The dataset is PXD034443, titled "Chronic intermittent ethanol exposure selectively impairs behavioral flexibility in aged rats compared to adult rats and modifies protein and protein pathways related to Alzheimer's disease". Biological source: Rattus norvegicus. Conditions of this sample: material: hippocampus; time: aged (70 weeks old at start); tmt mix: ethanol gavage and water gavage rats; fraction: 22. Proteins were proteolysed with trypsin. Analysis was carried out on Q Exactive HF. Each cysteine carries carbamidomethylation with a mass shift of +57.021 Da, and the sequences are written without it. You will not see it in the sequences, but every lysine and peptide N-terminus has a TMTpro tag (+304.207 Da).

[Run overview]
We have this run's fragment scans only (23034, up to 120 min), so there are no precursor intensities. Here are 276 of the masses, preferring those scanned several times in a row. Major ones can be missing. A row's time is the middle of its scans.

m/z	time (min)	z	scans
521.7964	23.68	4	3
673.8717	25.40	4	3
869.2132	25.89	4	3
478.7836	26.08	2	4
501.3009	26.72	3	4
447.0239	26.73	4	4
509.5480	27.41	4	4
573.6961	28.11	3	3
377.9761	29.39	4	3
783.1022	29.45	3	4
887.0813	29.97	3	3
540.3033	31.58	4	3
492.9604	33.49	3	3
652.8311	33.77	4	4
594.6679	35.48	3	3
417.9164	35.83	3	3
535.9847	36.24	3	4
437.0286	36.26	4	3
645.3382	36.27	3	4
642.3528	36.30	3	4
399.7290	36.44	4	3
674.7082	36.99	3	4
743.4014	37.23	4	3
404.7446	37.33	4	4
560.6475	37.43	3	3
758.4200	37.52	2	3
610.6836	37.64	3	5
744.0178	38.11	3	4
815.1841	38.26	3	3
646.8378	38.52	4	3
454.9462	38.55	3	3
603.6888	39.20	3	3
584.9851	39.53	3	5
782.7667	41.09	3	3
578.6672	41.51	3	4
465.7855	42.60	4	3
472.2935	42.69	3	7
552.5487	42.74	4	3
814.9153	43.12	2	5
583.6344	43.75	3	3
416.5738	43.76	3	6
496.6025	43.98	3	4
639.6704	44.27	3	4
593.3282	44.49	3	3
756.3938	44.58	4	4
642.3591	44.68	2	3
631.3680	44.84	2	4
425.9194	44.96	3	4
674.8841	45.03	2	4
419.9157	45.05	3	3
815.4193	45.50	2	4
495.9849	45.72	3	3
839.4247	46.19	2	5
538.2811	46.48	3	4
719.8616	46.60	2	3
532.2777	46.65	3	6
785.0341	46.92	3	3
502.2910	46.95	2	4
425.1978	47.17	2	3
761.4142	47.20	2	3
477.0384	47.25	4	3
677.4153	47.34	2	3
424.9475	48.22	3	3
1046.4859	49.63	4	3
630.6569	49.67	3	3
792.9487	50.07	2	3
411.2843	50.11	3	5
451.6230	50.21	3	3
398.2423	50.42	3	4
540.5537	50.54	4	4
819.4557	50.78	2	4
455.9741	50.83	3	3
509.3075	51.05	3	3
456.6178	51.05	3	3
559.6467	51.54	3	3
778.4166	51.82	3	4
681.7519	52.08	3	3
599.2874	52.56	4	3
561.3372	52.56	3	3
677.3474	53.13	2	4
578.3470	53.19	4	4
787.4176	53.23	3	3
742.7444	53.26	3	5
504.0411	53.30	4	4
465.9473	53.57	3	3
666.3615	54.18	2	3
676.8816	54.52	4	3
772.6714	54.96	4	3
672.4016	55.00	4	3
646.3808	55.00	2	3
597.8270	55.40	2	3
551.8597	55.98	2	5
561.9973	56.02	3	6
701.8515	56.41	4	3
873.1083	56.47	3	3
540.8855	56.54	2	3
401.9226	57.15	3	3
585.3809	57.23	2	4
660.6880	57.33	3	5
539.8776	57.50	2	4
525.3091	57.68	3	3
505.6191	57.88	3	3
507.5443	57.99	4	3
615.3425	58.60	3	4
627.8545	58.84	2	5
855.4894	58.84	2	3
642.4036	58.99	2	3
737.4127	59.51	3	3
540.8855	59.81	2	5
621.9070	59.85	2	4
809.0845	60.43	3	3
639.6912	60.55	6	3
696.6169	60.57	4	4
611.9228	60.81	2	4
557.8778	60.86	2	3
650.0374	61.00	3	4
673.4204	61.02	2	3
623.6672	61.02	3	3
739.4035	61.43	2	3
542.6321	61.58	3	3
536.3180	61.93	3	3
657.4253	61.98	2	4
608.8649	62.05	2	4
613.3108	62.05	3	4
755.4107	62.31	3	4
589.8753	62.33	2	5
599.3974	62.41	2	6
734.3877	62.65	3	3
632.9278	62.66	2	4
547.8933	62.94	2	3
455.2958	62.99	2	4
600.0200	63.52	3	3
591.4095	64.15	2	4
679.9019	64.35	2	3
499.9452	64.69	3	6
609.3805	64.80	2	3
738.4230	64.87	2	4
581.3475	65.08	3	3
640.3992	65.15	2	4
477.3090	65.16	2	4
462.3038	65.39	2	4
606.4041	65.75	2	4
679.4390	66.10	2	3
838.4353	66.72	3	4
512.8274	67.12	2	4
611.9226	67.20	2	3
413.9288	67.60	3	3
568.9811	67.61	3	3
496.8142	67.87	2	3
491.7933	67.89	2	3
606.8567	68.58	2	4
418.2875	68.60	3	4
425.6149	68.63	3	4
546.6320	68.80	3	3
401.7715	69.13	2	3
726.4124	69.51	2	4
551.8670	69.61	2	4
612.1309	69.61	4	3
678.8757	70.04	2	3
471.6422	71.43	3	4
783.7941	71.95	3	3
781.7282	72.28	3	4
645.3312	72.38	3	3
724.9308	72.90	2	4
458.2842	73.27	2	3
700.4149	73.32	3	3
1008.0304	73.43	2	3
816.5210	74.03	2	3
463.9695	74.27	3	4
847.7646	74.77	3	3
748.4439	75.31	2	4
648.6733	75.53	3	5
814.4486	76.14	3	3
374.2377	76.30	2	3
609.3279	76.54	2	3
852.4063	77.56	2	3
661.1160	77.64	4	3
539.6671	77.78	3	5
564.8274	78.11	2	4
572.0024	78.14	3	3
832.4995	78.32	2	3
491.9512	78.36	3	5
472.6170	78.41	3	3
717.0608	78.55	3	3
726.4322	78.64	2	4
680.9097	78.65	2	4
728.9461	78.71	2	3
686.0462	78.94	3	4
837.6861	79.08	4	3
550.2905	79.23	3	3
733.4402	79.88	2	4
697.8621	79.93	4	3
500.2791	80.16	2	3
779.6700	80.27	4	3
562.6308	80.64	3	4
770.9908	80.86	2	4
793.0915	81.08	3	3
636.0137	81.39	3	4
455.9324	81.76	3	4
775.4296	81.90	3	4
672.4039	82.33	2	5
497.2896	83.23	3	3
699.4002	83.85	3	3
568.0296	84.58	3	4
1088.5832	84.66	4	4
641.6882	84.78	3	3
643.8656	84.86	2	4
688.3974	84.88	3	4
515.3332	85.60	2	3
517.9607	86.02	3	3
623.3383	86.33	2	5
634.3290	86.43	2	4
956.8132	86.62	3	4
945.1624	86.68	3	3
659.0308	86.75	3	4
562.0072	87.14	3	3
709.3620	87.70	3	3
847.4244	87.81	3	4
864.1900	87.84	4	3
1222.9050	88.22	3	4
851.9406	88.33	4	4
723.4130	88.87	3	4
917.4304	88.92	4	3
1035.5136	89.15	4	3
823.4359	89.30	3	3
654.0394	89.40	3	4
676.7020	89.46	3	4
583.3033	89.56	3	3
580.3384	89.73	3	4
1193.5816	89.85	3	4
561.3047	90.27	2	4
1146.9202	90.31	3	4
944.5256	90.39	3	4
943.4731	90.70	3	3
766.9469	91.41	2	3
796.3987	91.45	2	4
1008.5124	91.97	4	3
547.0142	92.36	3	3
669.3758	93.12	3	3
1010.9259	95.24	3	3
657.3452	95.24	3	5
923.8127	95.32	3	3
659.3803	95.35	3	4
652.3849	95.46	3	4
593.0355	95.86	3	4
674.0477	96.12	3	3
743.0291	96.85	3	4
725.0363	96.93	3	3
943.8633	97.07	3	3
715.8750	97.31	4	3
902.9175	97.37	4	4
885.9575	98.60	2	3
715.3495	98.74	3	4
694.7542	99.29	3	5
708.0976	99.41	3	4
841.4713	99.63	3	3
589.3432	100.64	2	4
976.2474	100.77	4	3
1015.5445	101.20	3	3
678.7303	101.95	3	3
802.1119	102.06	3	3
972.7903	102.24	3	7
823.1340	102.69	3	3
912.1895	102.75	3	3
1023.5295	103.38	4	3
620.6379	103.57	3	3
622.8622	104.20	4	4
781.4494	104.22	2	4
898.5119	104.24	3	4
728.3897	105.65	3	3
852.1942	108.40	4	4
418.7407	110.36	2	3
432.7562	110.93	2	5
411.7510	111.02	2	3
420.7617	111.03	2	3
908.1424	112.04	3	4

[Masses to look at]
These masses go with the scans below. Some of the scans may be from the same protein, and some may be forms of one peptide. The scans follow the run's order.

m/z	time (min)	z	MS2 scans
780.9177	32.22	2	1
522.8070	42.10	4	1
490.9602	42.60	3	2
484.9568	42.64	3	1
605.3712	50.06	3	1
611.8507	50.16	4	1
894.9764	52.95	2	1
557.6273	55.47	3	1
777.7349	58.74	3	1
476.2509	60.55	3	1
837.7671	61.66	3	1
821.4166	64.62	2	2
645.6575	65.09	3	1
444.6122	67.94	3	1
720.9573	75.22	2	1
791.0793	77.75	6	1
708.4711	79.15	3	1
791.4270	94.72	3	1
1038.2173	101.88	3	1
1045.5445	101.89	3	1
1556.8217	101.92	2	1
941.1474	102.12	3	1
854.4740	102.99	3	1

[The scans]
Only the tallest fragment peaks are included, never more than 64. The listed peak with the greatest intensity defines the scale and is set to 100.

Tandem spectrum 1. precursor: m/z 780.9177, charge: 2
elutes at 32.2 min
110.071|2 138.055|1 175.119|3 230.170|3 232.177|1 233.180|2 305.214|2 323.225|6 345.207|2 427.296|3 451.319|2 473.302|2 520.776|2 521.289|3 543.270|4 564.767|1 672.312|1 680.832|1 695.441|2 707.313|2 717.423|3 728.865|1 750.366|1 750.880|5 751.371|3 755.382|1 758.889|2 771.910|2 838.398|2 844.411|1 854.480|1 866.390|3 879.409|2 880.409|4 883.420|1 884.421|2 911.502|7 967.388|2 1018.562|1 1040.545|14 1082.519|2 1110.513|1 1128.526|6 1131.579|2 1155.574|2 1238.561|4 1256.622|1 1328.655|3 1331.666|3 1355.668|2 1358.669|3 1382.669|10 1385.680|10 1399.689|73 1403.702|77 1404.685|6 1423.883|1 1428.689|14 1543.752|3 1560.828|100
Fragment assignments:
precursor+: 1560.828
y6+: 1040.545
b5+: 866.390
b2+: 521.289
cleaved tag: 305.214
y3+: 695.441
precursor-H2O++: 771.910
a5+: 838.398
imm H: 110.071
y1+: 451.319
y6++: 520.776
a7+: 1082.519
y7+: 1155.574
b3+: 672.312
b7+: 1110.513
Sequence: TDEGHPFK with a sodium ion in place of a proton (+21.982 Da); the site is not settled
Reliability: 40%
Protein: Reticulon-1 (Rtn1, Q64548), if the peptide is right

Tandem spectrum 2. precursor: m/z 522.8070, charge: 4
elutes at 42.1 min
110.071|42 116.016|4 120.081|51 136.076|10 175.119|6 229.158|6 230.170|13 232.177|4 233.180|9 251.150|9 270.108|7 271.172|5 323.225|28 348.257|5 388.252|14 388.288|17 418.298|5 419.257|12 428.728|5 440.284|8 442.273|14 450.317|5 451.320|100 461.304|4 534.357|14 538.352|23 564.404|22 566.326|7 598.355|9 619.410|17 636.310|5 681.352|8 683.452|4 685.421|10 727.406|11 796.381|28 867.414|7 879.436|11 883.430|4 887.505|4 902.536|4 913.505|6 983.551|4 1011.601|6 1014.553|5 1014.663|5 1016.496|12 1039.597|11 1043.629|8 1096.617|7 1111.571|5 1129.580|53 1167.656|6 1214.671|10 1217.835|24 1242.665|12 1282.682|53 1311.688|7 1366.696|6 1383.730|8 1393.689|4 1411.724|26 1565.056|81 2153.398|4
Fragment assignments: nothing assigned
Sequence: no reliable match

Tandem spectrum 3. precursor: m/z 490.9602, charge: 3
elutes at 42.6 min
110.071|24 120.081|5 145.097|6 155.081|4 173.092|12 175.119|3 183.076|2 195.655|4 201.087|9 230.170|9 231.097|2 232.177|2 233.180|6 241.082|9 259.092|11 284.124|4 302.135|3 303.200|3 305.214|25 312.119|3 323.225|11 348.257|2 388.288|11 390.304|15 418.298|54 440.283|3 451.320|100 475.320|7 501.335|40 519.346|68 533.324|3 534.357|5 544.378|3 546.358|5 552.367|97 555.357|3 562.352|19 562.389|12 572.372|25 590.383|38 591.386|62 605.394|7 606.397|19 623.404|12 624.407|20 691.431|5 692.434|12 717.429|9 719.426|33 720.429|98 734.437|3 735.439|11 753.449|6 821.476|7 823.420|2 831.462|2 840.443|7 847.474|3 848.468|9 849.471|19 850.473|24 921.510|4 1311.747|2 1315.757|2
Fragment assignments:
y1+: 451.320
y2+: 552.367
b2+: 519.346
b1+: 418.298
b2-H2O+: 501.335
b3+: 590.383
b4+: 719.426
b3-H2O+: 572.372
cleaved tag: 305.214
a1+: 390.304
a3+: 562.389
int(TA): 173.092
y3+: 623.404
int(EE): 259.092
int(AE): 201.087
b5+: 848.468
int(EE-H2O): 241.082
y3-H2O+: 605.394
int(TA-CO): 145.097
y2-H2O+: 534.357
a4+: 691.431
int(TA-H2O): 155.081
int(TAE-H2O): 284.124
y3-H2O++: 303.200
int(TAE): 302.135
y4-H2O+: 734.437
int(AE-H2O): 183.076
int(EE-CO): 231.097
Sequence: ITAEEATK
Reliability: 99%
Protein: a variant or close relative of ATP-dependent 6-phosphofructokinase, muscle type (Pfkm, P47858)

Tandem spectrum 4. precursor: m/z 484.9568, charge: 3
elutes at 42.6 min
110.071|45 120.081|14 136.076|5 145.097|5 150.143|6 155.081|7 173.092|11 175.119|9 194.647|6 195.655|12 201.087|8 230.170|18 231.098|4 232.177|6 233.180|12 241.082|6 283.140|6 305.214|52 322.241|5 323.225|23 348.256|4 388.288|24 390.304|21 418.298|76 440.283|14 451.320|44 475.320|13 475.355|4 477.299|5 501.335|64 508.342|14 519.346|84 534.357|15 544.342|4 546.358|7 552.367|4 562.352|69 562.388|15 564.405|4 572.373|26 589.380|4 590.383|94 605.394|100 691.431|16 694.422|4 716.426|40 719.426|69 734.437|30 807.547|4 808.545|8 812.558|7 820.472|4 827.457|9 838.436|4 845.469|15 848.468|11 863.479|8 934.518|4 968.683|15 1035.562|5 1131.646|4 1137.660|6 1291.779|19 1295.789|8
Compared with scan 3, the neutral mass is about 18.01 Da lighter. The peaks in common include scan 3's b1+, b2+, b3+, b4+, b5+ and y1+. Shifted by that mass: that scan's y2+ to 534.357, y3+ to 605.394.
Fragment assignments:
y3+: 605.394
b3+: 590.383
b2+: 519.346
b1+: 418.298
b4+: 719.426
b2-H2O+: 501.335
cleaved tag: 305.214
y1+: 451.320
y4-H2O+: 716.426
y4+: 734.437
b3-H2O+: 572.373
a1+: 390.304
a4+: 691.431
a3+: 562.388
y5-H2O+: 845.469
y2+: 534.357
b5+: 848.468
int(TA): 173.092
y5+: 863.479
int(AE): 201.087
int(AT[Dehydrated]): 155.081
int(TA-CO): 145.097
y7+: 1035.562
y6+: 934.518
a5+: 820.472
Sequence: ITAEEAT[Dehydrated]K
Reliability: 85%
Protein: a variant or close relative of ATP-dependent 6-phosphofructokinase, muscle type (Pfkm, P47858)

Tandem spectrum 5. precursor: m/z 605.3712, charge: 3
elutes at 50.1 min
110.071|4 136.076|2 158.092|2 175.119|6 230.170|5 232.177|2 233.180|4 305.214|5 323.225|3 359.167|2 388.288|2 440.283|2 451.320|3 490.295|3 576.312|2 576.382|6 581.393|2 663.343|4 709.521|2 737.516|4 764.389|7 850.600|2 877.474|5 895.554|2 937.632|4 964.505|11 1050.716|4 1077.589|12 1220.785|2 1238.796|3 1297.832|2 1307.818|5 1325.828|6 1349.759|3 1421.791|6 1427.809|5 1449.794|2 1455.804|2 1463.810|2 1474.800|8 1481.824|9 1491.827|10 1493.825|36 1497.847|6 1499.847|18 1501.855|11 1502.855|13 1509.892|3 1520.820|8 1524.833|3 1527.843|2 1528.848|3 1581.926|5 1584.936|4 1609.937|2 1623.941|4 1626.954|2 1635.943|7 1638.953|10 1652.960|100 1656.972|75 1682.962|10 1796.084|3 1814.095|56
Fragment assignments:
precursor+: 1814.095
y10+: 1077.589
y9+: 964.505
y7+: 764.389
y1+: 175.119
b5++: 576.382
b7+: 1325.828
b7-H2O+: 1307.818
y8+: 877.474
cleaved tag: 305.214
y6+: 663.343
b3+: 937.632
b4+: 1050.716
b1+: 737.516
b6+: 1238.796
b6-H2O+: 1220.785
y3-NH3+: 359.167
y1-NH3+: 158.092
b2+: 850.600
a7+: 1297.832
y5+: 576.312
a1+: 709.521
Sequence: KLSLTSSLNSR
Reliability: 99%
Protein: Ras-specific guanine nucleotide-releasing factor 2 (Rasgrf2, Q99JE4)

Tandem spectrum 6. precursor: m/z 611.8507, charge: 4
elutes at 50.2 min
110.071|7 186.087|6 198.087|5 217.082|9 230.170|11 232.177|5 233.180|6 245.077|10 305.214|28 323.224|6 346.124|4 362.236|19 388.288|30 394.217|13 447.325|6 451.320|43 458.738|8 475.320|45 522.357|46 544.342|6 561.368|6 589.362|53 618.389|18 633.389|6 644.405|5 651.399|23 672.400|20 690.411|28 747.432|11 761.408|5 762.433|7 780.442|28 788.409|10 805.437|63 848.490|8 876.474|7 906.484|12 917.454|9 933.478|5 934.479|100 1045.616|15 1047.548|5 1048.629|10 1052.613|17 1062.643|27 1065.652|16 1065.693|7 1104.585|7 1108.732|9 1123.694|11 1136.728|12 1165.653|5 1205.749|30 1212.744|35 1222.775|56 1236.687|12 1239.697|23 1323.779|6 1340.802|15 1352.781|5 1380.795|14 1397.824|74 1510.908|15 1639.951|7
Fragment assignments:
b6+: 934.479
y7+: 1397.824
b5+: 805.437
b3+: 589.362
y2+: 522.357
b2+: 475.320
y1+: 451.320
y5+: 1212.744
y4+: 780.442
b4+: 690.411
cleaved tag: 305.214
y3+: 651.399
b4-H2O+: 672.400
b1+: 362.236
int(GQK): 618.389
y8+: 1510.908
y6+: 1340.802
y7-NH3+: 1380.795
a6+: 906.484
int(GQKE): 747.432
b5-NH3+: 788.409
int(DE): 245.077
int(TD): 217.082
b6-NH3+: 917.454
y9+: 1639.951
b8+: 1104.585
y4-H2O+: 762.433
int(GQ): 186.087
a3+: 561.368
y6-NH3+: 1323.779
a2+: 447.325
y3-H2O+: 633.389
int(TDE): 346.124
Sequence: GLNTDELGQKEEAK
Reliability: 99%
Protein: Spartin (Spart, E9PT90)

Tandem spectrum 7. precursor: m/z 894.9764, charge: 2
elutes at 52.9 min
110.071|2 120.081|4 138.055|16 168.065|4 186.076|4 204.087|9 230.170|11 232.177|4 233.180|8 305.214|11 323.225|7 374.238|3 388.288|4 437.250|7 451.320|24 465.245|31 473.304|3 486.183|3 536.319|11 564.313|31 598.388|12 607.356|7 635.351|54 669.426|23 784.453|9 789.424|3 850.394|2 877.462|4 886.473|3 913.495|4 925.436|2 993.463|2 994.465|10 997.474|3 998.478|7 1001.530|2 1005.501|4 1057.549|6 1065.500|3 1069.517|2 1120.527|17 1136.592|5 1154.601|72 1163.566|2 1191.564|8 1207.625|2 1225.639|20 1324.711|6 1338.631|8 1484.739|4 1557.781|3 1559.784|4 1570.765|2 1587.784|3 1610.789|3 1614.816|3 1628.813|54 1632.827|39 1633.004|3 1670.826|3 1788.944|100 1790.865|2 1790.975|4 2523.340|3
Fragment assignments:
precursor+: 1788.944
y8+: 1154.601
b3+: 635.351
b2+: 564.313
b1+: 465.245
y1+: 451.320
y3+: 669.426
y9+: 1225.639
b8+: 1120.527
y2+: 598.388
cleaved tag: 305.214
a2+: 536.319
y4+: 784.453
b9+: 1191.564
b10+: 1338.631
a1+: 437.250
a3+: 607.356
y7+: 1057.549
y10+: 1324.711
y8-H2O+: 1136.592
imm F: 120.081
y5+: 913.495
b7+: 1005.501
int(PGSED): 486.183
b5+: 789.424
a9+: 1163.566
y9-H2O+: 1207.625
Sequence: CVAPGSEDAFK
Reliability: 99%
Protein: DnaJ homolog subfamily C member 27 (Dnajc27, Q6IML7)

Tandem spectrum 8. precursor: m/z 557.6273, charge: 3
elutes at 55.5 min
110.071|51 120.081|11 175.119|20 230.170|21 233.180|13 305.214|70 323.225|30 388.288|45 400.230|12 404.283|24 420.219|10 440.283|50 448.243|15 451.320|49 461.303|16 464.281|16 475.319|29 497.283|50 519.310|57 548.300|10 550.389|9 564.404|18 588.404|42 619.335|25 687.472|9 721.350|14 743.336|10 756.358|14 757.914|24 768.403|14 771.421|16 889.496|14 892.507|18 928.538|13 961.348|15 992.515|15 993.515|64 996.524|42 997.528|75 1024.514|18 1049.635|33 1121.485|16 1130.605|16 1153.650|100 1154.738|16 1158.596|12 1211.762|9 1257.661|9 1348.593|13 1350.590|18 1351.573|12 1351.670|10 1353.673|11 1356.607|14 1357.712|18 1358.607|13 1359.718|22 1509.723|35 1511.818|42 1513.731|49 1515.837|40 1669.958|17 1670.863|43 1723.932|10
Fragment assignments: nothing assigned
Sequence: no confident match

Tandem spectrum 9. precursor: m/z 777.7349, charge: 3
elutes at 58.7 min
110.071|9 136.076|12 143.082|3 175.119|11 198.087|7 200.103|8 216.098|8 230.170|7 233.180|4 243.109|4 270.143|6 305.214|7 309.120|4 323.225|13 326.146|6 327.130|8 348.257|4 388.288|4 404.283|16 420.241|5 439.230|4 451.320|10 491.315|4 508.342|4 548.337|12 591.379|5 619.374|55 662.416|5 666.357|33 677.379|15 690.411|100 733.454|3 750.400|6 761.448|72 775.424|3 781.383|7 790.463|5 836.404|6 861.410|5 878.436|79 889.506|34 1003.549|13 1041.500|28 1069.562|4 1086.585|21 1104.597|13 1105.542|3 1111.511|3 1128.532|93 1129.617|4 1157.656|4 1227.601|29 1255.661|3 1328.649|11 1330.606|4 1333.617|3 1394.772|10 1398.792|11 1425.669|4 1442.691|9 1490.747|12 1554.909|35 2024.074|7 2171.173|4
Fragment assignments:
b5+: 690.411
y9+: 1128.532
y7+: 878.436
b6+: 761.448
b4+: 619.374
b7+: 889.506
y5+: 666.357
y10+: 1227.601
y8+: 1041.500
b9-H2O+: 1086.585
b1+: 404.283
b9+: 1104.597
b8+: 1003.549
imm Y: 136.076
b3+: 548.337
y11+: 1328.649
y1+: 175.119
y12+: 1442.691
int(AQ): 200.103
int(NT): 216.098
int(PDN): 327.130
cleaved tag: 305.214
int(NT-H2O): 198.087
y6+: 781.383
y7-NH3+: 861.410
a4+: 591.379
a5+: 662.416
y12-NH3+: 1425.669
b2+: 491.315
int(QN): 243.109
y3+: 439.230
y9-NH3+: 1111.511
int(AA): 143.082
a6+: 733.454
Sequence: VSGAAAQNTVSYPDNLTYR
Reliability: 99%
Protein: Diacylglycerol O-acyltransferase 1 (Dgat1, Q9ERM3)

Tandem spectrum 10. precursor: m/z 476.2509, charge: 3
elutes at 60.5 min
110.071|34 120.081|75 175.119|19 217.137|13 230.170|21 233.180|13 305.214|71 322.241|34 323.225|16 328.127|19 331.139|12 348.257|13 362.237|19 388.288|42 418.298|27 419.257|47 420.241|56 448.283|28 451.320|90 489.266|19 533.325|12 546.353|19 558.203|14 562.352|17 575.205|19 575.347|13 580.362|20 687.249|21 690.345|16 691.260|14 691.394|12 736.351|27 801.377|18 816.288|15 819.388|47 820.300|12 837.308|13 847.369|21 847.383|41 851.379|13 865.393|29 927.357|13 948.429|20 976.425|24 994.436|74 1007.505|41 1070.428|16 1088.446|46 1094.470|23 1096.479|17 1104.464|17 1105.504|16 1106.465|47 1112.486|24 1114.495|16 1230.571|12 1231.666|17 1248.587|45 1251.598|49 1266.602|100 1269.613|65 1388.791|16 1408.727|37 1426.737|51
Fragment assignments: nothing assigned
Sequence: unassigned

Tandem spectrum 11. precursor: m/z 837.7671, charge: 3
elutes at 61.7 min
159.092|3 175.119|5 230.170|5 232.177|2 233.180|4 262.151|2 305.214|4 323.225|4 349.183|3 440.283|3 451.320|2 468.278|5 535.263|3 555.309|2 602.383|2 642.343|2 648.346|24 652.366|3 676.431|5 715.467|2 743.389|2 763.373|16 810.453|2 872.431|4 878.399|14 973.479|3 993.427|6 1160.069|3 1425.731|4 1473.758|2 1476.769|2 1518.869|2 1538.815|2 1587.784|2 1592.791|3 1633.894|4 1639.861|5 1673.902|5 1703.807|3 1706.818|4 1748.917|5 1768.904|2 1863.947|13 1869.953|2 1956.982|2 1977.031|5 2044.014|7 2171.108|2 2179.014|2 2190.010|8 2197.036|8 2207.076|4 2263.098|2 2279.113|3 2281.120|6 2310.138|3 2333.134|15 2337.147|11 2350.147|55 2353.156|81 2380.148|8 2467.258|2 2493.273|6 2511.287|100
Fragment assignments:
precursor+: 2511.287
y5+: 648.346
y6+: 763.373
y7+: 878.399
b11+: 1863.947
y15+: 2044.014
y8+: 993.427
y11+: 1639.861
b12+: 1977.031
b1+: 468.278
y1+: 175.119
b10+: 1748.917
b5+: 872.431
y9+: 1425.731
cleaved tag: 305.214
b9+: 1633.894
a1+: 440.283
b6+: 973.479
imm W: 159.092
y3+: 349.183
y4+: 535.263
y2+: 262.151
y10+: 1538.815
b8+: 1518.869
b2+: 555.309
b3+: 642.343
y12+: 1768.904
y14+: 1956.982
y13+: 1869.953
b4+: 743.389
Sequence: YSSTETLKDDDLWSSR
Reliability: 99%
Protein: Rho guanine nucleotide exchange factor 17 (Arhgef17, A0A0G2JXT9)

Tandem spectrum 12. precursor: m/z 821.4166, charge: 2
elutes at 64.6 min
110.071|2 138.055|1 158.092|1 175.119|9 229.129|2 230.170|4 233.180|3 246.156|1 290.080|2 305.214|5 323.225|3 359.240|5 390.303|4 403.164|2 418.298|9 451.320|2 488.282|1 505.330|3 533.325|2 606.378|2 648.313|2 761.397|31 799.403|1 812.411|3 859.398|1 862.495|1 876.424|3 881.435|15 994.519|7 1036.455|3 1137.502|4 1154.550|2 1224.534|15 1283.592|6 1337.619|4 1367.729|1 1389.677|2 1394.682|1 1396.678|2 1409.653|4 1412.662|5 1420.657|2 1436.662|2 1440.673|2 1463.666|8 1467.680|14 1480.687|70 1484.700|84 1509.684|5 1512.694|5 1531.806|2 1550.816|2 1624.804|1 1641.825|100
Fragment assignments:
precursor+: 1641.825
y6+: 761.397
y10+: 1224.534
b5+: 881.435
y1+: 175.119
b1+: 418.298
b6+: 994.519
b8+: 1283.592
y3+: 359.240
cleaved tag: 305.214
a1+: 390.303
y9+: 1137.502
y8+: 1036.455
b2+: 505.330
precursor-H2O++: 812.411
y7+: 876.424
b7+: 1154.550
y5+: 648.313
y2-NH3+: 229.129
b9+: 1396.678
b3+: 606.378
int(LCE): 403.164
y2+: 246.156
y1-NH3+: 158.092
y4+: 488.282
y7-NH3+: 859.398
Sequence: LSTCDLCEIAR
Reliability: 99%
Protein: AMP deaminase 3 (Ampd3, O09178)

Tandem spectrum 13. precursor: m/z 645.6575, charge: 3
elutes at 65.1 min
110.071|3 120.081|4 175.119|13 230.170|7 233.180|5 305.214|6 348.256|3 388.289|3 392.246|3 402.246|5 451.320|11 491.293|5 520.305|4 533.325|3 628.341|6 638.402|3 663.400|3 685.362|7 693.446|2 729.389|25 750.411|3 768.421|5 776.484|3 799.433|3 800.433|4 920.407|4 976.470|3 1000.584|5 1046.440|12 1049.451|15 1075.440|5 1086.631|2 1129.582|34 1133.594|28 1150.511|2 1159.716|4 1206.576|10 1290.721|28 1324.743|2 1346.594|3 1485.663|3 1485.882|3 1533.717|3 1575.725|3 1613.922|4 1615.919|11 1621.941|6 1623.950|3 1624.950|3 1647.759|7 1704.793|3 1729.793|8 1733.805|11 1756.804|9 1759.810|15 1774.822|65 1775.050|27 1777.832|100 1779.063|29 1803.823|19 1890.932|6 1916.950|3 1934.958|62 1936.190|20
Fragment assignments:
precursor+: 1934.958
y6+: 729.389
y1+: 175.119
b8+: 1206.576
b12+: 1647.759
cleaved tag: 305.214
y5+: 628.341
y3+: 402.246
b4+: 768.421
imm F: 120.081
y8-NH3+: 920.407
b2+: 520.305
b11+: 1533.717
y13-NH3+: 1485.663
b4-H2O+: 750.411
y10-NH3+: 1150.511
Sequence: QSFTMVADTPENLR plus a sodium ion in place of a proton (+21.982 Da), site not determined
Reliability: 40%
Protein: LIM and SH3 domain protein 1 (Lasp1, Q99MZ8), if the peptide is right

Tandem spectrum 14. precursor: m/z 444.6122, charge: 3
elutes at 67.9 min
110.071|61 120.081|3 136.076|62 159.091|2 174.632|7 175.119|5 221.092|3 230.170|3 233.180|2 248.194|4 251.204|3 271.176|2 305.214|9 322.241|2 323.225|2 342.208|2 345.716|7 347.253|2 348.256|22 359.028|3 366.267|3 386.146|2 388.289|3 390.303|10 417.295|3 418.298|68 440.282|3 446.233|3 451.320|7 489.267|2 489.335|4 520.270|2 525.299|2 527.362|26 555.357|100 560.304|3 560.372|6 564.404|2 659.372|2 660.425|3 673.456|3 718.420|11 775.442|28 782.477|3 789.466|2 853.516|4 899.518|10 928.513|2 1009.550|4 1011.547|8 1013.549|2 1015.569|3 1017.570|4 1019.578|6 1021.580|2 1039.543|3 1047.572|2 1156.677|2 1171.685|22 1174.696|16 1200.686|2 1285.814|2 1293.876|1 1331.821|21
Fragment assignments: nothing assigned
Sequence: no reliable match

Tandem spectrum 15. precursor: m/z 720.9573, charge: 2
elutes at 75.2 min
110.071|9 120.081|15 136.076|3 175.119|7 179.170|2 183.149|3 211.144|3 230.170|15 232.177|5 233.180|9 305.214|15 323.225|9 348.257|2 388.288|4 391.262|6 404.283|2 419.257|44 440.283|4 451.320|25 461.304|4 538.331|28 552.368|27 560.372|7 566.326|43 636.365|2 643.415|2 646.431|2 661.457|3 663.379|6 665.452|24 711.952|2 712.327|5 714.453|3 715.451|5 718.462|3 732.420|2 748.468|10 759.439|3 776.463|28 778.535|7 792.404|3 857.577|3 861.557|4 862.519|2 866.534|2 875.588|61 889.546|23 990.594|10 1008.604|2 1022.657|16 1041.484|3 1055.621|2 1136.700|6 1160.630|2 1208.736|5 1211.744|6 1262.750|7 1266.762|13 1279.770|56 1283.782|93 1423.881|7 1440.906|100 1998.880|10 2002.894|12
Fragment assignments:
precursor+: 1440.906
y5+: 875.588
b1+: 419.257
b2+: 566.326
b4+: 776.463
a2+: 538.331
y2+: 552.368
y1+: 451.320
y3+: 665.452
b5+: 889.546
y6+: 1022.657
imm F: 120.081
cleaved tag: 305.214
a4+: 748.468
b6+: 990.594
y4+: 778.535
a1+: 391.262
b3+: 663.379
a5+: 861.557
int(PL): 211.144
int(PL-CO): 183.149
y5-H2O+: 857.577
b4-NH3+: 759.439
precursor-H2O++: 711.952
Sequence: NFPLLTK
Reliability: 99%
Protein: Tryptophan 5-hydroxylase 2 (Tph2, Q8CGU9)

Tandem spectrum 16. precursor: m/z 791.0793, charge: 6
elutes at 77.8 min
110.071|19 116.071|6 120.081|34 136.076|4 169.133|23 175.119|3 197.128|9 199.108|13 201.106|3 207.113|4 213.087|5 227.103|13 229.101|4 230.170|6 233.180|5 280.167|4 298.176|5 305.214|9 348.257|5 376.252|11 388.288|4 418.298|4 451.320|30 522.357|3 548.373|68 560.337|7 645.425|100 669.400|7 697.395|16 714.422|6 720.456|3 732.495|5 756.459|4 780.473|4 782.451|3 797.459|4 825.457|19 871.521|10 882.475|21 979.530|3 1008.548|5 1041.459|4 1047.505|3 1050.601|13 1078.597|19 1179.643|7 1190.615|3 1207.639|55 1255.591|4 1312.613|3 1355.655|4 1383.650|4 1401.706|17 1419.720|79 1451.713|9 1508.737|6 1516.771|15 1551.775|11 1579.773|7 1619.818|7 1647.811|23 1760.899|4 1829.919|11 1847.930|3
Fragment assignments:
y3+: 645.425
b11+: 1419.720
y2+: 548.373
b9+: 1207.639
imm F: 120.081
y1+: 451.320
int(PV-CO): 169.133
b13+: 1647.811
b6+: 882.475
imm H: 110.071
b8+: 1078.597
b5+: 825.457
b11-H2O+: 1401.706
b4+: 697.395
b12+: 1516.771
int(EP): 227.103
a8+: 1050.601
int(TP): 199.108
b1+: 376.252
b15-H2O+: 1829.919
y5+: 871.521
int(PV): 197.128
cleaved tag: 305.214
b3+: 560.337
a4+: 669.400
a13+: 1619.818
a9+: 1179.643
int(PD): 213.087
int(TPV): 298.176
a1+: 348.257
int(PM): 229.101
int(TPV-H2O): 280.167
b14+: 1760.899
y4-H2O+: 756.459
a5+: 797.459
b15+: 1847.930
int(PM-CO): 201.106
b7+: 979.530
b9-NH3+: 1190.615
Sequence: APSHQGPVEPDPMLSFTPVTLQSRPEPSSGDGAPVPEPPK
Reliability: 90%
Protein: a variant or close relative of Reticulon-1 (Rtn1, Q64548)

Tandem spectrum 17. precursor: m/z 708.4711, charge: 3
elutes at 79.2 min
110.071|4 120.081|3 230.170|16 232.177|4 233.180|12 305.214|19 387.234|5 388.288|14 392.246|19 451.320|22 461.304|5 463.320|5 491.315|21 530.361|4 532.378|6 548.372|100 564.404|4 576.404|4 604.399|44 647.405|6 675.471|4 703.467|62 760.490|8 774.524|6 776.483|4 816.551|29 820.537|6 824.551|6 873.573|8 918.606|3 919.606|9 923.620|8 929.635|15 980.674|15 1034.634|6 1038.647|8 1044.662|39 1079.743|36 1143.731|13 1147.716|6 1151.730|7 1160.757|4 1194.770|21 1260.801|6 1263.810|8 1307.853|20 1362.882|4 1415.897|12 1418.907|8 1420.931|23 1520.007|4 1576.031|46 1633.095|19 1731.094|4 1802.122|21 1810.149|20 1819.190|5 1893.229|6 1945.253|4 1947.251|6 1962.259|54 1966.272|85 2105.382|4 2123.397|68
Fragment assignments:
y2+: 548.372
precursor+: 2123.397
b4+: 703.467
b9+: 1576.031
b3+: 604.399
b7+: 1044.662
y4+: 1079.743
b5+: 816.551
y7+: 1420.931
y1+: 451.320
y5+: 1194.770
b2+: 491.315
y6+: 1307.853
y9+: 1633.095
b1+: 392.246
cleaved tag: 305.214
y3+: 980.674
b6+: 929.635
b8+: 1143.731
int(IDVK): 760.490
int(VK): 532.378
int(DVK): 647.405
a2+: 463.320
y2-H2O+: 530.361
a4+: 675.471
y8+: 1520.007
a3+: 576.404
Sequence: SVLVIIDVKPK
Reliability: 99%
Protein: Proteasome 26S subunit, non-ATPase 7 (Psmd7, D4AEH3)

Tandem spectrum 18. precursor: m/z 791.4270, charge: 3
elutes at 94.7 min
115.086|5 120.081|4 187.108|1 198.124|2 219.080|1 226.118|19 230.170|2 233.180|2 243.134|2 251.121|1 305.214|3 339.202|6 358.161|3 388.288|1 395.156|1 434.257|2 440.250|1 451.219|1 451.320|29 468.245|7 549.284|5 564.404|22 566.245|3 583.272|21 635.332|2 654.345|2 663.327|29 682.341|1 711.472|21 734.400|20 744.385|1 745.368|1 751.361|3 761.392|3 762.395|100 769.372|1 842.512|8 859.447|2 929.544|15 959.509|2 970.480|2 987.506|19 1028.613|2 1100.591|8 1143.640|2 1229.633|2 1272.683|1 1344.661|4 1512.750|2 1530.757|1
Fragment assignments:
b4+: 762.395
y1+: 451.320
b3+: 663.327
y2+: 564.404
int(PQLED): 583.272
y3+: 711.472
a4+: 734.400
int(PQ): 226.118
b6+: 987.506
y5+: 929.544
y4+: 842.512
b7+: 1100.591
int(PQLE): 468.245
int(PQL): 339.202
b2+: 549.284
b9+: 1344.661
imm F: 120.081
int(LED): 358.161
cleaved tag: 305.214
int(PQ-CO): 198.124
b5+: 859.447
b8+: 1229.633
y7+: 1143.640
b1+: 434.257
y6+: 1028.613
b6-NH3+: 970.480
b11-H2O+: 1512.750
a6+: 959.509
a3+: 635.332
int(LE): 243.134
int(VS): 187.108
int(PQLEDV): 682.341
b4-H2O+: 744.385
y8+: 1272.683
b4-NH3+: 745.368
int(SM): 219.080
b11+: 1530.757
Sequence: EDNVPQLEDVSMFLK
Reliability: 99%
Protein: Tryptophan 5-hydroxylase 2 (Tph2, Q8CGU9)

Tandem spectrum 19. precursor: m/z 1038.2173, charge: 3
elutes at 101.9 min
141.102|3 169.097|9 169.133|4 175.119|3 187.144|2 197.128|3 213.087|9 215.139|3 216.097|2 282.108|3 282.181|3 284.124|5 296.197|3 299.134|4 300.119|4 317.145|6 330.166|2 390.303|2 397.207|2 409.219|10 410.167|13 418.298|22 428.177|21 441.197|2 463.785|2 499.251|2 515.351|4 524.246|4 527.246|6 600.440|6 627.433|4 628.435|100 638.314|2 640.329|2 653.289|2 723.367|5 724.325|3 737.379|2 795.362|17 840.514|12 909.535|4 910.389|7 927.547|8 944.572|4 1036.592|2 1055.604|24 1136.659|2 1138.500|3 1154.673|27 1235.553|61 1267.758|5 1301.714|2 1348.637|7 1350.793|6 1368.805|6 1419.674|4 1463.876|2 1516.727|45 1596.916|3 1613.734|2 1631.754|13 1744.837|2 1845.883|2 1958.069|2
Fragment assignments:
b3+: 628.435
y11+: 1235.553
y14+: 1516.727
b8+: 1154.673
b7+: 1055.604
b1+: 418.298
int(PDSQ): 428.177
y7+: 795.362
y15+: 1631.754
b5+: 840.514
y3+: 409.219
int(PA): 169.097
int(PD): 213.087
b6+: 927.547
y12+: 1348.637
y8+: 910.389
b10+: 1368.805
a3+: 600.440
b10-H2O+: 1350.793
int(PDSQV): 527.246
b9+: 1267.758
int(DPA): 284.124
int(PDS): 300.119
int(PV-CO): 169.133
y4+: 524.246
y13+: 1419.674
b6-H2O+: 909.535
b2+: 515.351
int(PA-CO): 141.102
int(PAL): 282.181
b12+: 1596.916
y1+: 175.119
int(LT): 215.139
y10+: 1138.500
int(PDS-H2O): 282.108
int(PV): 197.128
y6+: 724.325
int(PDSQVL): 640.329
y16+: 1744.837
int(LT-CO): 187.144
b11-H2O+: 1463.876
int(SQ): 216.097
y15-H2O+: 1613.734
a1+: 390.303
int(TID): 330.166
int(PIPDSQ): 638.314
y17+: 1845.883
b8-H2O+: 1136.659
int(PVED): 441.197
y5+: 653.289
int(IDPA): 397.207
Sequence: LPIPDSQVLTIDPALPVEDAAEDYAR
Reliability: 99%
Protein: 6-phosphogluconolactonase (Pgls, P85971)

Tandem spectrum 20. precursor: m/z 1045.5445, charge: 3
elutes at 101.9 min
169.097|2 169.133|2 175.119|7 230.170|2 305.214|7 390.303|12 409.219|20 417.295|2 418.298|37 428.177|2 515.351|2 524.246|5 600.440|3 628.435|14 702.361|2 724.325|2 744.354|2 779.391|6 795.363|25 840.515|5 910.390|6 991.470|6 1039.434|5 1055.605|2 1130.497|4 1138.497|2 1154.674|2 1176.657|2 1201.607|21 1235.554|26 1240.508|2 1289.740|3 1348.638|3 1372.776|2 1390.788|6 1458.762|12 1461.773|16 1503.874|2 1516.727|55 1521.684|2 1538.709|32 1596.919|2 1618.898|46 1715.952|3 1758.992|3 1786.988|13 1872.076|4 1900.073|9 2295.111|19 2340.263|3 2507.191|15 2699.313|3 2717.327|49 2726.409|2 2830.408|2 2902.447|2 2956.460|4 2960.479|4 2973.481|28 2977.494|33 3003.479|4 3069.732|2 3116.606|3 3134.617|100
Fragment assignments: nothing assigned
Sequence: unassigned

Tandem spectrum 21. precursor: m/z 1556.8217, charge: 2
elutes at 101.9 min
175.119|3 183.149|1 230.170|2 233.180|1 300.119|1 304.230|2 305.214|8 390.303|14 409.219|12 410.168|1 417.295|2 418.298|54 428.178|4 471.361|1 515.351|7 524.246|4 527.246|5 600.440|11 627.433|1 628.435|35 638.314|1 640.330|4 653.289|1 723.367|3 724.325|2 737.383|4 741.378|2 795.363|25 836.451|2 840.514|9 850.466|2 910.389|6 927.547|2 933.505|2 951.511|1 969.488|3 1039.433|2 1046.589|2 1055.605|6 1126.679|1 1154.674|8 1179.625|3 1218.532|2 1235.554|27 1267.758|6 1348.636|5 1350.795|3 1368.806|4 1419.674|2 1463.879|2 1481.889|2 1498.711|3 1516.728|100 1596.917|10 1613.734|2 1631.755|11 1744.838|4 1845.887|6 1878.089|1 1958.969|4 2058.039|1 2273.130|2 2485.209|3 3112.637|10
The same neutral mass as scan 19, in a different charge state and at about the same time. The peaks in common include that scan's y8+, y11+, y12+, y13+, y14+, y15+, y16+ and y17+.
Fragment assignments:
y14+: 1516.728
b1+: 418.298
b3+: 628.435
y11+: 1235.554
y7+: 795.363
a1+: 390.303
y3+: 409.219
y15+: 1631.755
a3+: 600.440
precursor+: 3112.637
b12+: 1596.917
b5+: 840.514
cleaved tag: 305.214
b8+: 1154.674
b2+: 515.351
b7+: 1055.605
y17+: 1845.887
b9+: 1267.758
y8+: 910.389
y12+: 1348.636
int(PDSQV): 527.246
y18+: 1958.969
y16+: 1744.838
b10+: 1368.806
int(PDSQ): 428.178
y4+: 524.246
int(PDSQVL): 640.330
y1+: 175.119
y23+: 2485.209
y14-H2O+: 1498.711
b10-H2O+: 1350.795
b11-H2O+: 1463.879
y9+: 1039.433
y13+: 1419.674
y21+: 2273.130
b11+: 1481.889
b6+: 927.547
y15-H2O+: 1613.734
y6+: 724.325
y11-NH3+: 1218.532
y19+: 2058.039
int(PIPDSQ): 638.314
y5+: 653.289
b15+: 1878.089
a8+: 1126.679
int(PDS): 300.119
Sequence: LPIPDSQVLTIDPALPVEDAAEDYAR
Reliability: 99%
Protein: 6-phosphogluconolactonase (Pgls, P85971)

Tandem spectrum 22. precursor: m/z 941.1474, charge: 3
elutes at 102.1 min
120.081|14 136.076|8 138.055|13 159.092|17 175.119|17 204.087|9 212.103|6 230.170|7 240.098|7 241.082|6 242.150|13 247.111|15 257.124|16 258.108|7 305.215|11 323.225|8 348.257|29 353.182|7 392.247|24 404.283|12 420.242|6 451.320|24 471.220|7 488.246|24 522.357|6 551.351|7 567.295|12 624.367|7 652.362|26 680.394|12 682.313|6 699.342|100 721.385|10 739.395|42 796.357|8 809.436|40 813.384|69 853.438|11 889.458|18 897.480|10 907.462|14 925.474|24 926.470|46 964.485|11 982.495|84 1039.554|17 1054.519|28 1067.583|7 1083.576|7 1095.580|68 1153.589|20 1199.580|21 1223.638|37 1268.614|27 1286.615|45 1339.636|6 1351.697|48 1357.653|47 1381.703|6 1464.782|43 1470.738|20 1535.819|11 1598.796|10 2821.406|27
Fragment assignments:
y6+: 699.342
b6+: 982.495
y7+: 813.384
b7+: 1095.580
b9+: 1351.697
y12+: 1357.653
y8+: 926.470
y11+: 1286.615
b10+: 1464.782
b4+: 739.395
b8+: 1223.638
y11-H2O+: 1268.614
b3+: 652.362
b5+: 925.474
y4+: 488.246
b1+: 392.247
y10+: 1199.580
y13+: 1470.738
imm W: 159.092
y9+: 1039.554
y1+: 175.119
int(QQ): 257.124
b5-H2O+: 907.462
int(LQ): 242.150
b11+: 1535.819
cleaved tag: 305.215
b6-H2O+: 964.485
b4-H2O+: 721.385
y14+: 1598.796
a5+: 897.480
imm Y: 136.076
y7-NH3+: 796.357
y4-NH3+: 471.220
a7+: 1067.583
a3+: 624.367
y12-H2O+: 1339.636
int(NP): 212.103
y6-NH3+: 682.313
Sequence: SPYSWGLQQLASCLLNPNPSER
Reliability: 99%
Protein: Inactive tyrosine-protein kinase PEAK1 (Peak1, D4A563)

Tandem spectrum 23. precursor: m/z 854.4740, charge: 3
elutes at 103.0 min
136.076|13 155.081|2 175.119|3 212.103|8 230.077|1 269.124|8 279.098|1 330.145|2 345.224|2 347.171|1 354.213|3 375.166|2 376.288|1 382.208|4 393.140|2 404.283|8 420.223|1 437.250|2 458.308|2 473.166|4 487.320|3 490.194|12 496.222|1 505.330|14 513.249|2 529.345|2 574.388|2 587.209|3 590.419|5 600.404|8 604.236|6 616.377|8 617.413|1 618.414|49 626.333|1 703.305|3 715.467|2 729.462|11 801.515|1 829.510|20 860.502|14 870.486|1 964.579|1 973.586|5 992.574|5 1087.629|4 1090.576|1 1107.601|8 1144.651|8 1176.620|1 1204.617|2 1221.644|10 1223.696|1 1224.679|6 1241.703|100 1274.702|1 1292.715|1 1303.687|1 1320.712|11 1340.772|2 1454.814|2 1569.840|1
Fragment assignments:
y12+: 1241.703
b3+: 618.414
b5+: 829.510
y8+: 860.502
b2+: 505.330
imm Y: 136.076
int(PNYD): 490.194
b9+: 1320.712
y7+: 729.462
b8+: 1221.644
y11+: 1144.651
b3-H2O+: 600.404
b1+: 404.283
int(PN): 212.103
b7+: 1107.601
int(PGN): 269.124
y6+: 616.377
int(PNYDN): 604.236
y12-NH3+: 1224.679
y9+: 973.586
a3+: 590.419
b6+: 992.574
int(PGNL): 382.208
y10+: 1087.629
int(PNYDNV): 703.305
y1+: 175.119
b2-H2O+: 487.320
int(NYD): 393.140
y5+: 529.345
y3+: 345.224
y13+: 1340.772
int(PNY): 375.166
int(PG): 155.081
int(PGNLM): 513.249
b4+: 715.467
y14+: 1454.814
b8-NH3+: 1204.617
y4+: 458.308
a6+: 964.579
y12-H2O+: 1223.696
a1+: 376.288
int(YD): 279.098
b9-NH3+: 1303.687
y15+: 1569.840
a5+: 801.515
a9+: 1292.715
b7-NH3+: 1090.576
int(DN): 230.077
int(PGNLML): 626.333
Sequence: VTLPNYDNVPGNLMLSALGLR
Reliability: 99%
Protein: Similar to CLIP-170-related protein (Predicted) (Clip3, A6J9W1)

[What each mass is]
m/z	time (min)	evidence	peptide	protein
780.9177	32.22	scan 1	TDEGHPFK plus a sodium ion in place of a proton (+21.982 Da), site not determined (only a guess)	Rtn1, if the peptide is right
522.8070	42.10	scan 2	not assigned	-
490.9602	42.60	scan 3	ITAEEATK	a variant or close relative of Pfkm
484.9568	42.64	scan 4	ITAEEAT[Dehydrated]K	a variant or close relative of Pfkm
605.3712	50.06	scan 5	KLSLTSSLNSR	Rasgrf2
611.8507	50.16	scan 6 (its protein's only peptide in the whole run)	GLNTDELGQKEEAK	Spart (rests on one peptide)
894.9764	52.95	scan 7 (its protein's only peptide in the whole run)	CVAPGSEDAFK	Dnajc27 (rests on one peptide)
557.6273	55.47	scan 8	not assigned	-
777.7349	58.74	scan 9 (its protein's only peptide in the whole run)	VSGAAAQNTVSYPDNLTYR	Dgat1 (rests on one peptide)
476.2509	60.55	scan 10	not assigned	-
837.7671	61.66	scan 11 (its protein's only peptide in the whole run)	YSSTETLKDDDLWSSR	Arhgef17 (rests on one peptide)
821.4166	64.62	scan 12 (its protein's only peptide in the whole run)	LSTCDLCEIAR	Ampd3 (rests on one peptide)
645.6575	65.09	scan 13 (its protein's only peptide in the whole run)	QSFTMVADTPENLR with a sodium ion in place of a proton (+21.982 Da) (unlocalised) (only a guess)	Lasp1, if the peptide is right (rests on one peptide)
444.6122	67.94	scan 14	not assigned	-
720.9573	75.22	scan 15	NFPLLTK	Tph2
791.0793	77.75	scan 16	APSHQGPVEPDPMLSFTPVTLQSRPEPSSGDGAPVPEPPK	a variant or close relative of Rtn1
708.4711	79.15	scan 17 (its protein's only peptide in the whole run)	SVLVIIDVKPK	Psmd7 (rests on one peptide)
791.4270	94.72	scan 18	EDNVPQLEDVSMFLK	Tph2
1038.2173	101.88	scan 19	LPIPDSQVLTIDPALPVEDAAEDYAR	Pgls
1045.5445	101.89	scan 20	not assigned	-
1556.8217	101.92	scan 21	LPIPDSQVLTIDPALPVEDAAEDYAR	Pgls
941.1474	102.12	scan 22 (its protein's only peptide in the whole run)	SPYSWGLQQLASCLLNPNPSER	Peak1 (rests on one peptide)
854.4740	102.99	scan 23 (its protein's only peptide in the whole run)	VTLPNYDNVPGNLMLSALGLR	Clip3 (rests on one peptide)

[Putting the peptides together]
- Scans 15 and 18: 2 peptides of Tryptophan 5-hydroxylase 2 (Tph2, Q8CGU9). These scans cover residues 237-243 and 249-263 of its 485 residues.